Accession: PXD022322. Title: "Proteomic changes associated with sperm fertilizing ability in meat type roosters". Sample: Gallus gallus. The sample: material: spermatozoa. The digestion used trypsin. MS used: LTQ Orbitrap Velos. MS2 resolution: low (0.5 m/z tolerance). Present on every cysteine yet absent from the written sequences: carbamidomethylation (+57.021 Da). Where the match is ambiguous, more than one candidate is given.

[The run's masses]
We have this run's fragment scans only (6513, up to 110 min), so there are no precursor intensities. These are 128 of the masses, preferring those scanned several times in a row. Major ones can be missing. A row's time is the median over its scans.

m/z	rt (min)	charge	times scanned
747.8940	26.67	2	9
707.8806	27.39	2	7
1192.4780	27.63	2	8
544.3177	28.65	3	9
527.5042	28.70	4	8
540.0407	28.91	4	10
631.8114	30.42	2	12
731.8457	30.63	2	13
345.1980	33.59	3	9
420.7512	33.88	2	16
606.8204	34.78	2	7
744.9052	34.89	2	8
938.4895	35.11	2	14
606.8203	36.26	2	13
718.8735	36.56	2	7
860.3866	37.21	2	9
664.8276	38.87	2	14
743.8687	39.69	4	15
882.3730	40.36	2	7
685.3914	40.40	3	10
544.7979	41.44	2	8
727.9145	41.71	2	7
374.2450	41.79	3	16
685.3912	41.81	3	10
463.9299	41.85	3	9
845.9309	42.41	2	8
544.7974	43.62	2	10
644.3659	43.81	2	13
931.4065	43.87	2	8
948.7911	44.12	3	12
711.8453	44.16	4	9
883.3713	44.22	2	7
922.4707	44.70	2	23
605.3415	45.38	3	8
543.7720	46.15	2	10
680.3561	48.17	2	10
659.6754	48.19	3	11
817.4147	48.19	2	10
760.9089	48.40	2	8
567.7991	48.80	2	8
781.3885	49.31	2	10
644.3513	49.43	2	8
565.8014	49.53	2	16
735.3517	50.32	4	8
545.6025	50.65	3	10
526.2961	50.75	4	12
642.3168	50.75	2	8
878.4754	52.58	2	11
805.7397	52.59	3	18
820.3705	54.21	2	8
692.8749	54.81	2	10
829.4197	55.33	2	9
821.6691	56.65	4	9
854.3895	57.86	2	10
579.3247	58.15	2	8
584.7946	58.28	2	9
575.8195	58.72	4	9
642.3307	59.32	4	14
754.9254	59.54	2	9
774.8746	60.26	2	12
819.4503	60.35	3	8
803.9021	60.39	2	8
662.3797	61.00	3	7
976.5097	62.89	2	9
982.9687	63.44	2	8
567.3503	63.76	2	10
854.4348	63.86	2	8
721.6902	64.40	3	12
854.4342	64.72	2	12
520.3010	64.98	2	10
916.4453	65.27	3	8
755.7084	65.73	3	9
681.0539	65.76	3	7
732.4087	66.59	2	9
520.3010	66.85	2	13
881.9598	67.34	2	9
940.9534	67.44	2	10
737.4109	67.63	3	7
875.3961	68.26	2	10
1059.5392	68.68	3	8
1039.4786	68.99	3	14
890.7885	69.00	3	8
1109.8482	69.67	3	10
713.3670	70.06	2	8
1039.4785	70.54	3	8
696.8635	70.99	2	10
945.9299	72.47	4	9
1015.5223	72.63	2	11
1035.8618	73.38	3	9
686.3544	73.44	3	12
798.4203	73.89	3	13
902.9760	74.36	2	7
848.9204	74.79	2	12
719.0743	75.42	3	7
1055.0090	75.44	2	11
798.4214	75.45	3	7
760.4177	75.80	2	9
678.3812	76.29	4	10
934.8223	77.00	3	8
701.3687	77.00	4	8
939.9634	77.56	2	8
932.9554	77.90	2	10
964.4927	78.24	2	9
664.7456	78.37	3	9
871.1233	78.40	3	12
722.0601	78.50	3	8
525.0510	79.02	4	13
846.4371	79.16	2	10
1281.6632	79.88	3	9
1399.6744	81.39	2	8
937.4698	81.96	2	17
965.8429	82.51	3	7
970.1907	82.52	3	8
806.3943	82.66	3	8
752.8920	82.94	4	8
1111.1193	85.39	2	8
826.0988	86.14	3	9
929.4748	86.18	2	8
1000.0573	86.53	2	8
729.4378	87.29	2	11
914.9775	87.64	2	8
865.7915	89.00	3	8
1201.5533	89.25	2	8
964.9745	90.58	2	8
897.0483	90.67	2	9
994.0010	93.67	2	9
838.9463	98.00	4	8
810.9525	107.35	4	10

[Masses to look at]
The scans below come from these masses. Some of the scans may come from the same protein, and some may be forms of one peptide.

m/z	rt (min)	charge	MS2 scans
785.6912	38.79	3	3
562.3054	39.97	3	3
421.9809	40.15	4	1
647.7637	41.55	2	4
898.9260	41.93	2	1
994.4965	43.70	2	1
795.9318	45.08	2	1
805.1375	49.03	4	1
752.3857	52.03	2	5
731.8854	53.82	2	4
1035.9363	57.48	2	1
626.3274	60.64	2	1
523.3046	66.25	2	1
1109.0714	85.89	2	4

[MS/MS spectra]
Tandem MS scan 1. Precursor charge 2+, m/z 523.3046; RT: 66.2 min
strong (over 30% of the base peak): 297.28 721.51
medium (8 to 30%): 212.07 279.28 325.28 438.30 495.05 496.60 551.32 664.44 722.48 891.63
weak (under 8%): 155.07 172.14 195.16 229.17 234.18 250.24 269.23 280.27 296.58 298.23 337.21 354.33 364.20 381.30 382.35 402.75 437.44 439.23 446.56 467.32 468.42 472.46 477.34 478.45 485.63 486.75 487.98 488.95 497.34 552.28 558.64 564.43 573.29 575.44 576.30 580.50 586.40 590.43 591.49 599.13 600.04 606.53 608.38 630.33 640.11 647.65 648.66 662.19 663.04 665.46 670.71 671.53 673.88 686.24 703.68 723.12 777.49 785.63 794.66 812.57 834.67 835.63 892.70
Assignments: b3 (212.07), y2 (234.18), a4 (297.28), b4 (325.28), a5 (354.33), y3 (381.30), y4 (438.30), y4 13C (439.23), a6 (467.32), b6-H2O (477.34), b6-H2O 13C (478.45), y10(2+) (495.05), y5 (551.32), y5 13C (552.28), a7 (580.50), b7-H2O (590.43), b7-H2O 13C (591.49), b7 (608.38), y6 (664.44), b8 (665.46), y7 (721.51), y7 13C (722.48), b9-H2O (794.66), b9 (812.57), y8 (834.67), y8 13C (835.63), y9 (891.63), y9 13C (892.70)
Peptide call: GPGIGLLGFSK (near certain)

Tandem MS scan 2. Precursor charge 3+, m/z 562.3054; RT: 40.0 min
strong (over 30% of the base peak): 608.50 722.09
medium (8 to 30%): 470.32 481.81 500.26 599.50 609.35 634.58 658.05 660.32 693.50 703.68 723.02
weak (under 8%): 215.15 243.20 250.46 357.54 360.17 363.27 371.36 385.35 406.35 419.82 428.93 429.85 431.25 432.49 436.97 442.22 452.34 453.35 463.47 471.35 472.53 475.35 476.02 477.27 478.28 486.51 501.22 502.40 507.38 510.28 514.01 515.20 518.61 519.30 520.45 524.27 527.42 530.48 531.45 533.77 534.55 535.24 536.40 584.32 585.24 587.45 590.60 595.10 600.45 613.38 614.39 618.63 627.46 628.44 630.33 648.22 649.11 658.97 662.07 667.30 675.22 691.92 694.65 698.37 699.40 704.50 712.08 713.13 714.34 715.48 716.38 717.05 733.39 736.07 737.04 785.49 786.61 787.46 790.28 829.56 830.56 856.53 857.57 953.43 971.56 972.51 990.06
Assignments: a2 (215.15), b2 (243.20), y3 (363.27), b3 (371.36), y8(2+) (428.93), b4-H2O (452.34), b4-H2O 13C (453.35), b4 (470.32), b4 13C (471.35), y13(3+) (481.81), y4 (500.26), y4 13C (501.22), y11-H2O(2+) (599.50), y11(2+) (608.50), y5 (613.38), y5 13C (614.39), y12(2+) (658.05), b13-H2O(2+) or b13-NH3(2+) (703.68), y13(2+) (722.09), y7 (785.49), y14(2+) (786.61), b7 (829.56), b7 13C (830.56), y8 (856.53), y8 13C (857.57)
Peptide call: IEKVPFDAATLHTSR (near certain)

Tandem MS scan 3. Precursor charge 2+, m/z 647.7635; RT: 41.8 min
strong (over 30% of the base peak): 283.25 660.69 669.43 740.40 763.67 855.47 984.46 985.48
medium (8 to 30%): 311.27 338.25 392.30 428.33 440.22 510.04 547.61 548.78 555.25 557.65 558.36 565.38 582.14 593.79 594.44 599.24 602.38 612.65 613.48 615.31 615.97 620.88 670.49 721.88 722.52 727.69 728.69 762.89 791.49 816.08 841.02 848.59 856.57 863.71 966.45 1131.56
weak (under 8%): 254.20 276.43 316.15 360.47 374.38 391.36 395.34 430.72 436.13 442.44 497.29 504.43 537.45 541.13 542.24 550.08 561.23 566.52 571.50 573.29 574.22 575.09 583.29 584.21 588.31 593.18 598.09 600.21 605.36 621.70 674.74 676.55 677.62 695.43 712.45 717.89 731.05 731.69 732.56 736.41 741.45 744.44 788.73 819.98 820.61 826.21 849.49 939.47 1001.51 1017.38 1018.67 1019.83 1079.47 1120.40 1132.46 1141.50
Assignments: a2 (283.25), b2 (311.27), y2 (338.25), y7(2+) (428.33), b3 (440.22), b4 (555.25), y4-NH3 (565.38), y5 (669.43), y5 13C (670.49), b6-H2O (695.43), y6 (740.40), y6 13C (741.45), y7 (855.47), y7 13C (856.57), b8-H2O (939.47), y8-H2O (966.45), y8 (984.46), y8 13C (985.48), b9 (1120.40), y9 (1131.56), y9 13C (1132.46)
Peptide call: YFEDASDEYR (near certain)

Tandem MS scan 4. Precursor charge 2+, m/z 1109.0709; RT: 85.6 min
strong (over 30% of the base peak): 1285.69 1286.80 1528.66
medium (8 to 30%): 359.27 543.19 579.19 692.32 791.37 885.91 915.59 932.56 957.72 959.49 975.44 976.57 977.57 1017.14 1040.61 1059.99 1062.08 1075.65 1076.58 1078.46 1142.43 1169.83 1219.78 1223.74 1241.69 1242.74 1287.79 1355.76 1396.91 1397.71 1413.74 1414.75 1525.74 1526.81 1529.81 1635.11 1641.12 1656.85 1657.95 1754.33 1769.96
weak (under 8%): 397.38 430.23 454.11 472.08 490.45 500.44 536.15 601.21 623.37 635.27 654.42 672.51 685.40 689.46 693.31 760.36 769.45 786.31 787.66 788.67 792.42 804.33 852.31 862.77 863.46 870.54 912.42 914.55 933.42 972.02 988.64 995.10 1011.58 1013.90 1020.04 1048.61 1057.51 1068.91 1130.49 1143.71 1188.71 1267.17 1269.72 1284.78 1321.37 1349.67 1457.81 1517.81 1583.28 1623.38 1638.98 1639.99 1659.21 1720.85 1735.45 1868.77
Assignments: b4-H2O (359.27), b5-H2O (430.23), b6-H2O (543.19), y5 (579.19), b7-NH3 (672.51), b7 (689.46), y6 (692.32), y6 13C (693.31), b8-H2O (786.31), y7 (791.37), b8 (804.33), b9-H2O (914.55), b9-NH3 (915.59), b9 (932.56), b9 13C (933.42), y9-NH3 (959.49), y9 (976.57), b10-H2O (1011.58), y10-H2O (1057.51), y10 (1075.65), y10 13C (1076.58), b11 (1142.43), y11 (1188.71), b12-H2O (1223.74), b12 (1241.69), b12 13C (1242.74), y12 (1285.69), y12 13C (1286.80), b13 (1355.76), y13 (1413.74), y13 13C (1414.75), b15 (1525.74), y14 (1528.66), y14 13C (1529.81), y15 (1656.85), y15 13C (1657.95), y16 (1769.96), b18 (1868.77)
Peptide call: ASAFALQDQPIVNAVIDDTTK (near certain)

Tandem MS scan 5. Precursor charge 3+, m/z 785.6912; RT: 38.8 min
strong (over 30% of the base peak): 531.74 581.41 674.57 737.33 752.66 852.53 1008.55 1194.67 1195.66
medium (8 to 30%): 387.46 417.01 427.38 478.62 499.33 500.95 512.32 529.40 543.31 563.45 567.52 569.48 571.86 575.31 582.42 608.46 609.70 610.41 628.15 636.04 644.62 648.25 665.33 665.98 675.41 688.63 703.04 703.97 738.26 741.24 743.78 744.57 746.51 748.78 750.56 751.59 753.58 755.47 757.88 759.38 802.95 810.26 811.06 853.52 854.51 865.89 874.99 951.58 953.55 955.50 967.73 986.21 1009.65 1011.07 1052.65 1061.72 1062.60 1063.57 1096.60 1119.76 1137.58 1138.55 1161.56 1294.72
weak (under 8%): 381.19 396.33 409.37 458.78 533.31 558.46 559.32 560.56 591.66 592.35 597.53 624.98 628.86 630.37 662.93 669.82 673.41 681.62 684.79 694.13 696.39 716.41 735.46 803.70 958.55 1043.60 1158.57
Assignments: b7(2+) (417.01), b4-NH3 (512.32), b4 (529.40), b9(2+) (531.74), y10(2+) (569.48), b10(2+) (581.41), y5 (608.46), b12(2+) (674.57), b13(2+) or y13-H2O(2+) (703.04), y6 (737.33), y6 13C (738.26), b14(2+) (752.66), b15(2+) (810.26), y7 (852.53), y7 13C (853.52), y8 (951.58), b17-H2O(2+) (958.55), b17(2+) (967.73), y9 (1008.55), y9 13C (1009.65), b18(2+) (1011.07), b19(2+) (1061.72), b9 (1062.60), b9 13C (1063.57), y10 (1137.58), b10 (1161.56), y11 (1194.67), y11 13C (1195.66)
Peptide call: KRDEDTSTEVGEGVDEWSTSK (near certain)

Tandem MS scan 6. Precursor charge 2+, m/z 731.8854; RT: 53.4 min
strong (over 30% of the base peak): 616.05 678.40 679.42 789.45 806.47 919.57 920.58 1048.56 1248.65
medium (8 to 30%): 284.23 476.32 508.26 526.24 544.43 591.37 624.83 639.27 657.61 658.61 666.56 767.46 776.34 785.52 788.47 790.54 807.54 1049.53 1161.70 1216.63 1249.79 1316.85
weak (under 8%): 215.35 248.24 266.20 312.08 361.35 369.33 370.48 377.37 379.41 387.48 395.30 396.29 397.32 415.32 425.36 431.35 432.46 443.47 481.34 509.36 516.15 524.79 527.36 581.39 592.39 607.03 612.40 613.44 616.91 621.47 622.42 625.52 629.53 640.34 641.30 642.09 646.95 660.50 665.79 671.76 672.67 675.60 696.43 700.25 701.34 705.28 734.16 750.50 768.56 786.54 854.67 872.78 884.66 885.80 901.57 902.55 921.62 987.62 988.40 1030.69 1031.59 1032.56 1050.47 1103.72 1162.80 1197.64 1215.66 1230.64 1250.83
Assignments: b2 (215.35), y2 (248.24), b3-H2O (284.23), y3 (361.35), b4-H2O (397.32), b4 (415.32), y4 (476.32), b5-H2O (526.24), b5 (544.43), y10(2+) (581.39), y5 (591.37), y5 13C (592.39), y11-H2O(2+) (616.05), y11(2+) (624.83), y12-H2O(2+) (666.56), y6 (678.40), y6 13C (679.42), b7-H2O (767.46), b7 (785.52), b7 13C (786.54), y7-H2O (788.47), y7-NH3 (789.45), y7-NH3 13C (790.54), y7 (806.47), y7 13C (807.54), y8-H2O (901.57), y8-NH3 (902.55), y8 (919.57), y8 13C (920.58), b9 (987.62), y9 (1048.56), y9 13C (1049.53), y10 (1161.70), y10 13C (1162.80), b11-H2O (1197.64), b11 (1215.66), y11-H2O (1230.64), y11 (1248.65), y11 13C (1249.79), b12 (1316.85)
Peptide call: LTSLELQSDDITK (near certain)

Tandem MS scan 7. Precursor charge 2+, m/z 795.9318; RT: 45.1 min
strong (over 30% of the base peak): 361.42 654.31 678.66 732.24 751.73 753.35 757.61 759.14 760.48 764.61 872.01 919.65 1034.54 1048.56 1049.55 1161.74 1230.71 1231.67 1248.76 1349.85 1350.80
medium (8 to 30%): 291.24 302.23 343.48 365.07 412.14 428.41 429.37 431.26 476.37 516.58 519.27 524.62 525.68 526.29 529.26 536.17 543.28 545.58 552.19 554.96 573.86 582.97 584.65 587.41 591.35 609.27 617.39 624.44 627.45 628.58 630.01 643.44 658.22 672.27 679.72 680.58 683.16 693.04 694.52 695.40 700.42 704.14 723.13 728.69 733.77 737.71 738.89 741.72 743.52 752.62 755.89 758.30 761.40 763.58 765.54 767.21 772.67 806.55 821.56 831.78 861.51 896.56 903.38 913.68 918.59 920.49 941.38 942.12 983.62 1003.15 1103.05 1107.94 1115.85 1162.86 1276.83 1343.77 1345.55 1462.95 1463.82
Against scan 6, this peptide measures about 128.09 Da heavier. Shared peaks include that scan's y4, y5, y6, y7, y8, y9, y10 and y11. Moved by the same mass: that scan's b7 to 913.68 (b8 here), b9 to 1115.85 (b10 here), b11 to 1343.77 (b12 here).
Assignments: y3 (361.42), y4 (476.37), y5 (591.35), y6 (678.66), y6 13C (679.72), y13(2+) (732.24), y7 (806.55), b8 (913.68), y8 (919.65), y8 13C (920.49), y9 (1048.56), y9 13C (1049.55), b10 (1115.85), y10 (1161.74), y10 13C (1162.86), b11 (1230.71), b11 13C (1231.67), y11 (1248.76), b12 (1343.77), y12 (1349.85), y12 13C (1350.80), y13 (1462.95)
Peptide call: KLTSLELQSDDITK (near certain)

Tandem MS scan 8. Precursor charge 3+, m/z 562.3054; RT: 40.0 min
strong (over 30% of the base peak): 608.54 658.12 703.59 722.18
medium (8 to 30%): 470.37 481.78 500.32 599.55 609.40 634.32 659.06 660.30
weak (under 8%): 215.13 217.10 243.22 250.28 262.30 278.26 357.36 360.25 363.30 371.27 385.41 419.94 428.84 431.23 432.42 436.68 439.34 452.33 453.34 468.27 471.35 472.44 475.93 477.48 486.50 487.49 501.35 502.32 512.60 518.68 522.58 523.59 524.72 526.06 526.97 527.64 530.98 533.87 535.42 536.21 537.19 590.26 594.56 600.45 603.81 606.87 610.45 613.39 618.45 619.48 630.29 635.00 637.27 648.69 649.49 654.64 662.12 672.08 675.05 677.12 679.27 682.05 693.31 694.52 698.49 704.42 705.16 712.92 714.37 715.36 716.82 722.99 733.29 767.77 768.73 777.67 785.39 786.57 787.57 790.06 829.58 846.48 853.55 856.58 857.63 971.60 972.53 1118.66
The same precursor as scan 2 and at about the same time. The peaks in common include scan 2's y7, y8, y8(2+), y11(2+), y12(2+), y13(2+), y13(3+) and y14(2+).
Assignments: y3 (363.30), b3 (371.27), y8(2+) (428.84), b4-H2O (452.33), b4-H2O 13C (453.34), b4 (470.37), b4 13C (471.35), y13(3+) (481.78), y4 (500.32), y4 13C (501.35), y11-H2O(2+) (599.55), y11(2+) (608.54), y5 (613.39), y12(2+) (658.12), b12(2+) (662.12), b13-H2O(2+) (703.59), y13(2+) (722.18), y7 (785.39), y14(2+) (786.57), y8 (856.58), y8 13C (857.63)
Peptide call: IEKVPFDAATLHTSR (near certain)

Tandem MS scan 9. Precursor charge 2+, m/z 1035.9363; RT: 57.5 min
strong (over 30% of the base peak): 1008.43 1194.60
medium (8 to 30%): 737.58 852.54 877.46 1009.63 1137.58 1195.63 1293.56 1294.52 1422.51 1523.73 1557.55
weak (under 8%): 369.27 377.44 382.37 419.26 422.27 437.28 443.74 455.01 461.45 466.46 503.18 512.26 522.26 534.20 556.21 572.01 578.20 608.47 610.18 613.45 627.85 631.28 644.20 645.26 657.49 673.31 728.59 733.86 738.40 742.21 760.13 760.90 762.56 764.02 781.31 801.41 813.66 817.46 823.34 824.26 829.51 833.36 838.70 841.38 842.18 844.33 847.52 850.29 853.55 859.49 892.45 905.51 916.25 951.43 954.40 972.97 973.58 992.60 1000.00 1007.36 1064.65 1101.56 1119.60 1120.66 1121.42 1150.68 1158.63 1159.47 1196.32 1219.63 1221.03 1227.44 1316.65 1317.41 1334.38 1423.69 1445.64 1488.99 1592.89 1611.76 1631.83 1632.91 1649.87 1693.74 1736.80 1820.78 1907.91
Compared with scan 5, the neutral mass is about 284.19 Da lighter. Recurring here: scan 5's y5, y6, y7, y8, y9, y10 and y11. Moved by the same mass: scan 5's b10 to 877.46 (b8 here).
Assignments: y4 (422.27), y5 (608.47), b6-H2O (631.28), y6 (737.58), y6 13C (738.40), y7 (852.54), y7 13C (853.55), b8-H2O (859.49), b8 (877.46), y8 (951.43), y9 (1008.43), y10-H2O (1119.60), y10 (1137.58), y11 (1194.60), y11 13C (1195.63), b12 (1219.63), y12 (1293.56), y12 13C (1294.52), b13-H2O (1316.65), y13 (1422.51), y13 13C (1423.69), b14-H2O (1445.64), y14 (1523.73), y15-H2O (1592.89), b15-H2O (1631.83), b15-H2O 13C (1632.91), b15 (1649.87), b16 (1736.80)
Peptide call: DEDTSTEVGEGVDEWSTSK (near certain)

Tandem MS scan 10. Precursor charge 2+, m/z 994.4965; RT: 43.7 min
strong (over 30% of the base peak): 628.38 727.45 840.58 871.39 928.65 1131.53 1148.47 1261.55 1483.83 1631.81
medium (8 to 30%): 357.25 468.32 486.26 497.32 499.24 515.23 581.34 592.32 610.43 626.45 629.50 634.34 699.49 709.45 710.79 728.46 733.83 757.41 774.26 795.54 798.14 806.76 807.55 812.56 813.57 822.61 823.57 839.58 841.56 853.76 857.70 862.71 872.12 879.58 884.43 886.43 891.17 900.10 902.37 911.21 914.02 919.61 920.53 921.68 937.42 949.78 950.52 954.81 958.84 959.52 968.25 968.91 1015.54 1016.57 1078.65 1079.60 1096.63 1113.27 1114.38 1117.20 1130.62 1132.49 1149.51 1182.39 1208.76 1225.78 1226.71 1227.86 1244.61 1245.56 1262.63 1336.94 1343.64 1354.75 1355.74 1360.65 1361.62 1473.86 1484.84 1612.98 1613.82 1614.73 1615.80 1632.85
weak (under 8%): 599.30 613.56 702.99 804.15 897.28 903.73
Assignments: b3 (357.25), b5-H2O (497.32), b5 (515.23), b6-H2O (610.43), b11(2+) (613.56), b6 (628.38), b6 13C (629.50), y6 (634.34), a7 (699.49), b7-H2O (709.45), b7 (727.45), b7 13C (728.46), a8 (812.56), b8-H2O (822.61), b8 (840.58), b8 13C (841.56), b15(2+) (871.39), b17(2+) (928.65), b9-H2O (950.52), b10-H2O (1078.65), b10-H2O 13C (1079.60), b10 (1096.63), y10 (1148.47), y10 13C (1149.51), b11 (1225.78), b11 13C (1226.71), y11 (1261.55), y11 13C (1262.63), y12-NH3 (1343.64), b12 (1354.75), b12 13C (1355.74), y12 (1360.65), y12 13C (1361.62), y13 (1473.86), b13 (1483.83), b13 13C (1484.84), b14 (1612.98), y15-NH3 (1614.73), y15-NH3 13C (1615.80), y15 (1631.81), y15 13C (1632.85)
Peptide call: KLDGTLVIKQEEEEEGGN (near certain)

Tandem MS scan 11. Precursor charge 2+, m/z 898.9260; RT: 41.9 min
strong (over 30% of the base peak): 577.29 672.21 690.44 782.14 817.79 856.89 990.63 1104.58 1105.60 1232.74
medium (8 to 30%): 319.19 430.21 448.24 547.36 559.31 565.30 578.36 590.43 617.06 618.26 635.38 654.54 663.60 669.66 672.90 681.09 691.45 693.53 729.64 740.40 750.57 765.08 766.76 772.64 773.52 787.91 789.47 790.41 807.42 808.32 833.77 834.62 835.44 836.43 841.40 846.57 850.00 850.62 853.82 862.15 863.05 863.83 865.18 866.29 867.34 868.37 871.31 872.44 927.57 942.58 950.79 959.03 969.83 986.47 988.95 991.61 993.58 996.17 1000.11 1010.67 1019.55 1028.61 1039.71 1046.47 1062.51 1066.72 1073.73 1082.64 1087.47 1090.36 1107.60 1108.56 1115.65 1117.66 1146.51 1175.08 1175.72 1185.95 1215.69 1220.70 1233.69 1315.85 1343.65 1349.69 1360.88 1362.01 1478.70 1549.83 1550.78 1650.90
Assignments: y3 (319.19), y4 (448.24), b5-H2O (547.36), y5-H2O (559.31), b5 (565.30), y5 (577.29), y5 13C (578.36), y10(2+) (617.06), y11(2+) (681.09), y6 (690.44), y6 13C (691.45), b6 (693.53), y13(2+) (782.14), b7-H2O (789.47), b7-NH3 (790.41), b7 (807.42), y14(2+) (817.79), y8 (990.63), y8 13C (991.61), y9 (1104.58), y9 13C (1105.60), b9 (1107.60), b9 13C (1108.56), y10-NH3 (1215.69), b10 (1220.70), y10 (1232.74), y10 13C (1233.69), b11 (1349.69), y11 (1360.88), y11 13C (1362.01), b12 (1478.70), b13 (1549.83), b13 13C (1550.78), b14 (1650.90)
Peptide call: YASDQKNNWIEEATK (near certain)

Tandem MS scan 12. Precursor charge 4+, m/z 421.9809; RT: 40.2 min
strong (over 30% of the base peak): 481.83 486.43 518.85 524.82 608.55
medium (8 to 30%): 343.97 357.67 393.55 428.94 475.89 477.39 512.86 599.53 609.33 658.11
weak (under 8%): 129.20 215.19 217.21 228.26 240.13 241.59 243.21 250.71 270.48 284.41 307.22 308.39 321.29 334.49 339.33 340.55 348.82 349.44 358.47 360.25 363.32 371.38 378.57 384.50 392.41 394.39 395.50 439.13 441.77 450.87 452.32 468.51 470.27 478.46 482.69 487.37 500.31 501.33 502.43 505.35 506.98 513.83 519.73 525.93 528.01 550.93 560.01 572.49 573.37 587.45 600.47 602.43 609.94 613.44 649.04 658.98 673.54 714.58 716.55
The same neutral mass as scan 2, in a different charge state and at about the same time. Recurring here: scan 2's b2, b4, y3, y4, y8(2+), y11(2+), y12(2+) and y13(3+).
Assignments: a2 (215.19), b2 (243.21), y4(2+) (250.71), b6(2+) or y6(2+) (357.67), y3 (363.32), y7(2+) (393.55), y8(2+) (428.94), b4 (470.27), b9-H2O(2+) or y9-H2O(2+) (477.39), y13(3+) (481.83), y9(2+) or b9(2+) (486.43), y4 (500.31), y4 13C (501.33), y14(3+) (524.82), y10(2+) (560.01), y11-H2O(2+) (599.53), y11(2+) (608.55), y12(2+) (658.11)
Peptide call: IEKVPFDAATLHTSR (near certain)

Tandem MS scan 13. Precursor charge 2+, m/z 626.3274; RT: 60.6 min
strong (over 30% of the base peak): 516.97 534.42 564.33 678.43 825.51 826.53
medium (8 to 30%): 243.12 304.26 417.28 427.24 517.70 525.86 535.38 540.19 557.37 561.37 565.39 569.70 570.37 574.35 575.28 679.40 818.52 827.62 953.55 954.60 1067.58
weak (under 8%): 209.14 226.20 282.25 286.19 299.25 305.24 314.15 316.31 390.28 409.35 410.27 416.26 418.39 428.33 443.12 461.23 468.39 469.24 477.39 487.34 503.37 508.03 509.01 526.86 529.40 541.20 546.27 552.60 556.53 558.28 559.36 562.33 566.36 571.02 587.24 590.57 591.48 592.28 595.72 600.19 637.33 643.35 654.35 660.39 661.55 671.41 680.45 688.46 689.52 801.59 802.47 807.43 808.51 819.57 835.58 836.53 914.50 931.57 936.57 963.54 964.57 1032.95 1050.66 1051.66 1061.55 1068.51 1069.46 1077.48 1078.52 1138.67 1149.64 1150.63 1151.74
Assignments: b3-NH3 (282.25), y2-H2O (286.19), b3 (299.25), y2 (304.26), b4-H2O (409.35), b4-NH3 (410.27), y3 (417.28), y3 13C (418.39), b4 (427.24), b4 13C (428.33), y8(2+) (534.42), b5-NH3 (557.37), y4 (564.33), y4 13C (565.39), y9(2+) (569.70), b5 (574.35), b5 13C (575.28), b6-NH3 (671.41), y5 (678.43), y5 13C (679.40), b6 (688.46), b7-NH3 (818.52), b7-NH3 13C (819.57), y6 (825.51), y6 13C (826.53), b7 (835.58), b8-NH3 (931.57), y7 (953.55), y7 13C (954.60), y8 (1067.58), y8 13C (1068.51), y9 (1138.67)
Peptide call: LANQFNFIER (near certain)

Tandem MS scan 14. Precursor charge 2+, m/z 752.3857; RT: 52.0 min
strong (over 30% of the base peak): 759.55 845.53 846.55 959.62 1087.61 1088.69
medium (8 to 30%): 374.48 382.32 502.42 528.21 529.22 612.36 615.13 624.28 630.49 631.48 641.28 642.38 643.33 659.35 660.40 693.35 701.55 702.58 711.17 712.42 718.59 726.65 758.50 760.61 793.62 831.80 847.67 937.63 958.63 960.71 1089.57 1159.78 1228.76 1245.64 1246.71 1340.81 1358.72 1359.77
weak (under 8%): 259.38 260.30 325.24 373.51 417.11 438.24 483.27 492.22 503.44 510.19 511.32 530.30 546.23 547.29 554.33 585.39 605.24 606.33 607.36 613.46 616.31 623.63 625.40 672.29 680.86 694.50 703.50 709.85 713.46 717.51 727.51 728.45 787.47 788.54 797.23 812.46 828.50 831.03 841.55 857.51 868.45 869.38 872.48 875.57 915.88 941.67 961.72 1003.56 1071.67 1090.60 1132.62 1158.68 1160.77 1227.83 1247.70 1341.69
Assignments: y2 (260.30), y4 (502.42), y4 13C (503.44), b6-H2O (528.21), b6-NH3 (529.22), b6-NH3 13C (530.30), b6 (546.23), y5-H2O (612.36), y5 (630.49), y5 13C (631.48), b7-H2O (641.28), b7-NH3 (642.38), b7 (659.35), y6 (701.55), y7 (758.50), y8-NH3 (828.50), y8 (845.53), b10-NH3 (857.51), y9-NH3 (941.67), y9 (958.63), y10 (1087.61), y11 (1158.68), y12-NH3 (1228.76), y12 (1245.64), y13 (1359.77)
Peptide call: GSNSAELSGAQELLK (near certain)

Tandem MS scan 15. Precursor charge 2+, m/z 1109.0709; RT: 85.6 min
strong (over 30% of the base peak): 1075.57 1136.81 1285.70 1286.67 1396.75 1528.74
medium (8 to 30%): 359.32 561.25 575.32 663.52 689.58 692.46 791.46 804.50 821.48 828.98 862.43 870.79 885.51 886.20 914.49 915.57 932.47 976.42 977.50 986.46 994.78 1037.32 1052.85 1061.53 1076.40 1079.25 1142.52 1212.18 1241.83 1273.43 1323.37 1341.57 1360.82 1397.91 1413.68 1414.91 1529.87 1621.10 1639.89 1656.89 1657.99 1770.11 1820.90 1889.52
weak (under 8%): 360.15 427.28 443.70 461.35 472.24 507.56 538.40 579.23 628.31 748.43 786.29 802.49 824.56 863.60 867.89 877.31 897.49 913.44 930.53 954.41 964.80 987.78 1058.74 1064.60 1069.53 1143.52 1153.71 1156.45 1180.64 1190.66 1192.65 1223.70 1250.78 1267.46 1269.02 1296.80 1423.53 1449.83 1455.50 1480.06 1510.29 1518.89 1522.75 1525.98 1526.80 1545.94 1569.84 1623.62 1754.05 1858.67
The same precursor as scan 4 and at about the same time. Recurring here: scan 4's y6, y7, y9, y10, y12, y13, y14 and y15.
Assignments: y10(2+) (538.40), b6 (561.25), y5 (579.23), y6 (692.46), b8-H2O (786.29), y7 (791.46), b8 (804.50), y15(2+) (828.98), y8 (862.43), y8 13C (863.60), y16(2+) (885.51), b9-H2O (914.49), b9 (932.47), y9 (976.42), y18(2+) (994.78), y10 (1075.57), y10 13C (1076.40), b11 (1142.52), b11 13C (1143.52), b12-H2O (1223.70), y12 (1285.70), y12 13C (1286.67), y13-NH3 (1396.75), y13-NH3 13C (1397.91), y13 (1413.68), y14 (1528.74), y14 13C (1529.87), y15-NH3 (1639.89), y15 (1656.89), y15 13C (1657.99)
Peptide call: ASAFALQDQPIVNAVIDDTTK (near certain)

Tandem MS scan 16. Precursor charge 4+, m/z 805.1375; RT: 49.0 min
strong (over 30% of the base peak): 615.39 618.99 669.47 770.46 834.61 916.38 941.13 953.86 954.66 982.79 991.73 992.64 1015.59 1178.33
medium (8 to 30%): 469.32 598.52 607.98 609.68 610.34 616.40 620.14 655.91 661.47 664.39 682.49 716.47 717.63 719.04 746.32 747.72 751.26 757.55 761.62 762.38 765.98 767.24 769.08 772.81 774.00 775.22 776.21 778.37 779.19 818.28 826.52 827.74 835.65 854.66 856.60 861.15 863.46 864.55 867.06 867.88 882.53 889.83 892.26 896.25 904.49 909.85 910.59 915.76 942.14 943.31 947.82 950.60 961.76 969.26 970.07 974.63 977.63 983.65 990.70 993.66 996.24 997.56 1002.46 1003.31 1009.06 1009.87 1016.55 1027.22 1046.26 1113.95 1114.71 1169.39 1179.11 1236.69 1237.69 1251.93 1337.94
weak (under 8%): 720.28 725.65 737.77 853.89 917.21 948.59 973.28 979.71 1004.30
Assignments: b7-H2O (776.21), y19(2+) (947.82), y20(2+) (982.79), b20(2+) (996.24), y24(2+) (1169.39)
Peptide call: MEEMSGESVVSSAVPAAATRTTSFKGTSPSSK (toss-up)

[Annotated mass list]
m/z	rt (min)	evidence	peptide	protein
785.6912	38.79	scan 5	KRDEDTSTEVGEGVDEWSTSK	DNAI1
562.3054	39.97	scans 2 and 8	IEKVPFDAATLHTSR	GSN
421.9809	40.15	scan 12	IEKVPFDAATLHTSR	GSN
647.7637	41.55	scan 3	YFEDASDEYR	DNAI1
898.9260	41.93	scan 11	YASDQKNNWIEEATK	DNAL1
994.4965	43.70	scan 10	KLDGTLVIKQEEEEEGGN	DNAL1
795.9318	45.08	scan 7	KLTSLELQSDDITK	DNAI1
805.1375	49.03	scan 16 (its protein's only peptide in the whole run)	MEEMSGESVVSSAVPAAATRTTSFKGTSPSSK (only a guess)	KCTD10, if the peptide is right (rests on one peptide)
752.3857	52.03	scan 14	GSNSAELSGAQELLK	GSN
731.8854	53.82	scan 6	LTSLELQSDDITK	DNAI1
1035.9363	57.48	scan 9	DEDTSTEVGEGVDEWSTSK	DNAI1
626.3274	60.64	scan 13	LANQFNFIER	DNAI1
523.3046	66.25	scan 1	GPGIGLLGFSK	Acyl-coenzyme A thioesterase 1 (A0A8V0ZG55)
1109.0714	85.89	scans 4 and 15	ASAFALQDQPIVNAVIDDTTK	DLST

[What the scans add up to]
- Scans 2, 8, 12 and 14: 2 peptides of Gelsolin (GSN, O93510). These scans cover residues 413-427 and 605-619 of its 778 residues.
- Scans 3, 5, 6, 7, 9 and 13: 6 peptides of Dynein axonemal intermediate chain 1 (DNAI1, A0A8V0Y1Q2). These scans cover residues 37-57, 201-210, 278-291 and 317-326 of its 722 residues.
- Scans 10 and 11: 2 peptides of Dynein axonemal light chain 1 (DNAL1, A0A8V0ZG63). These scans cover residues 156-170 and 177-194 of its 194 residues.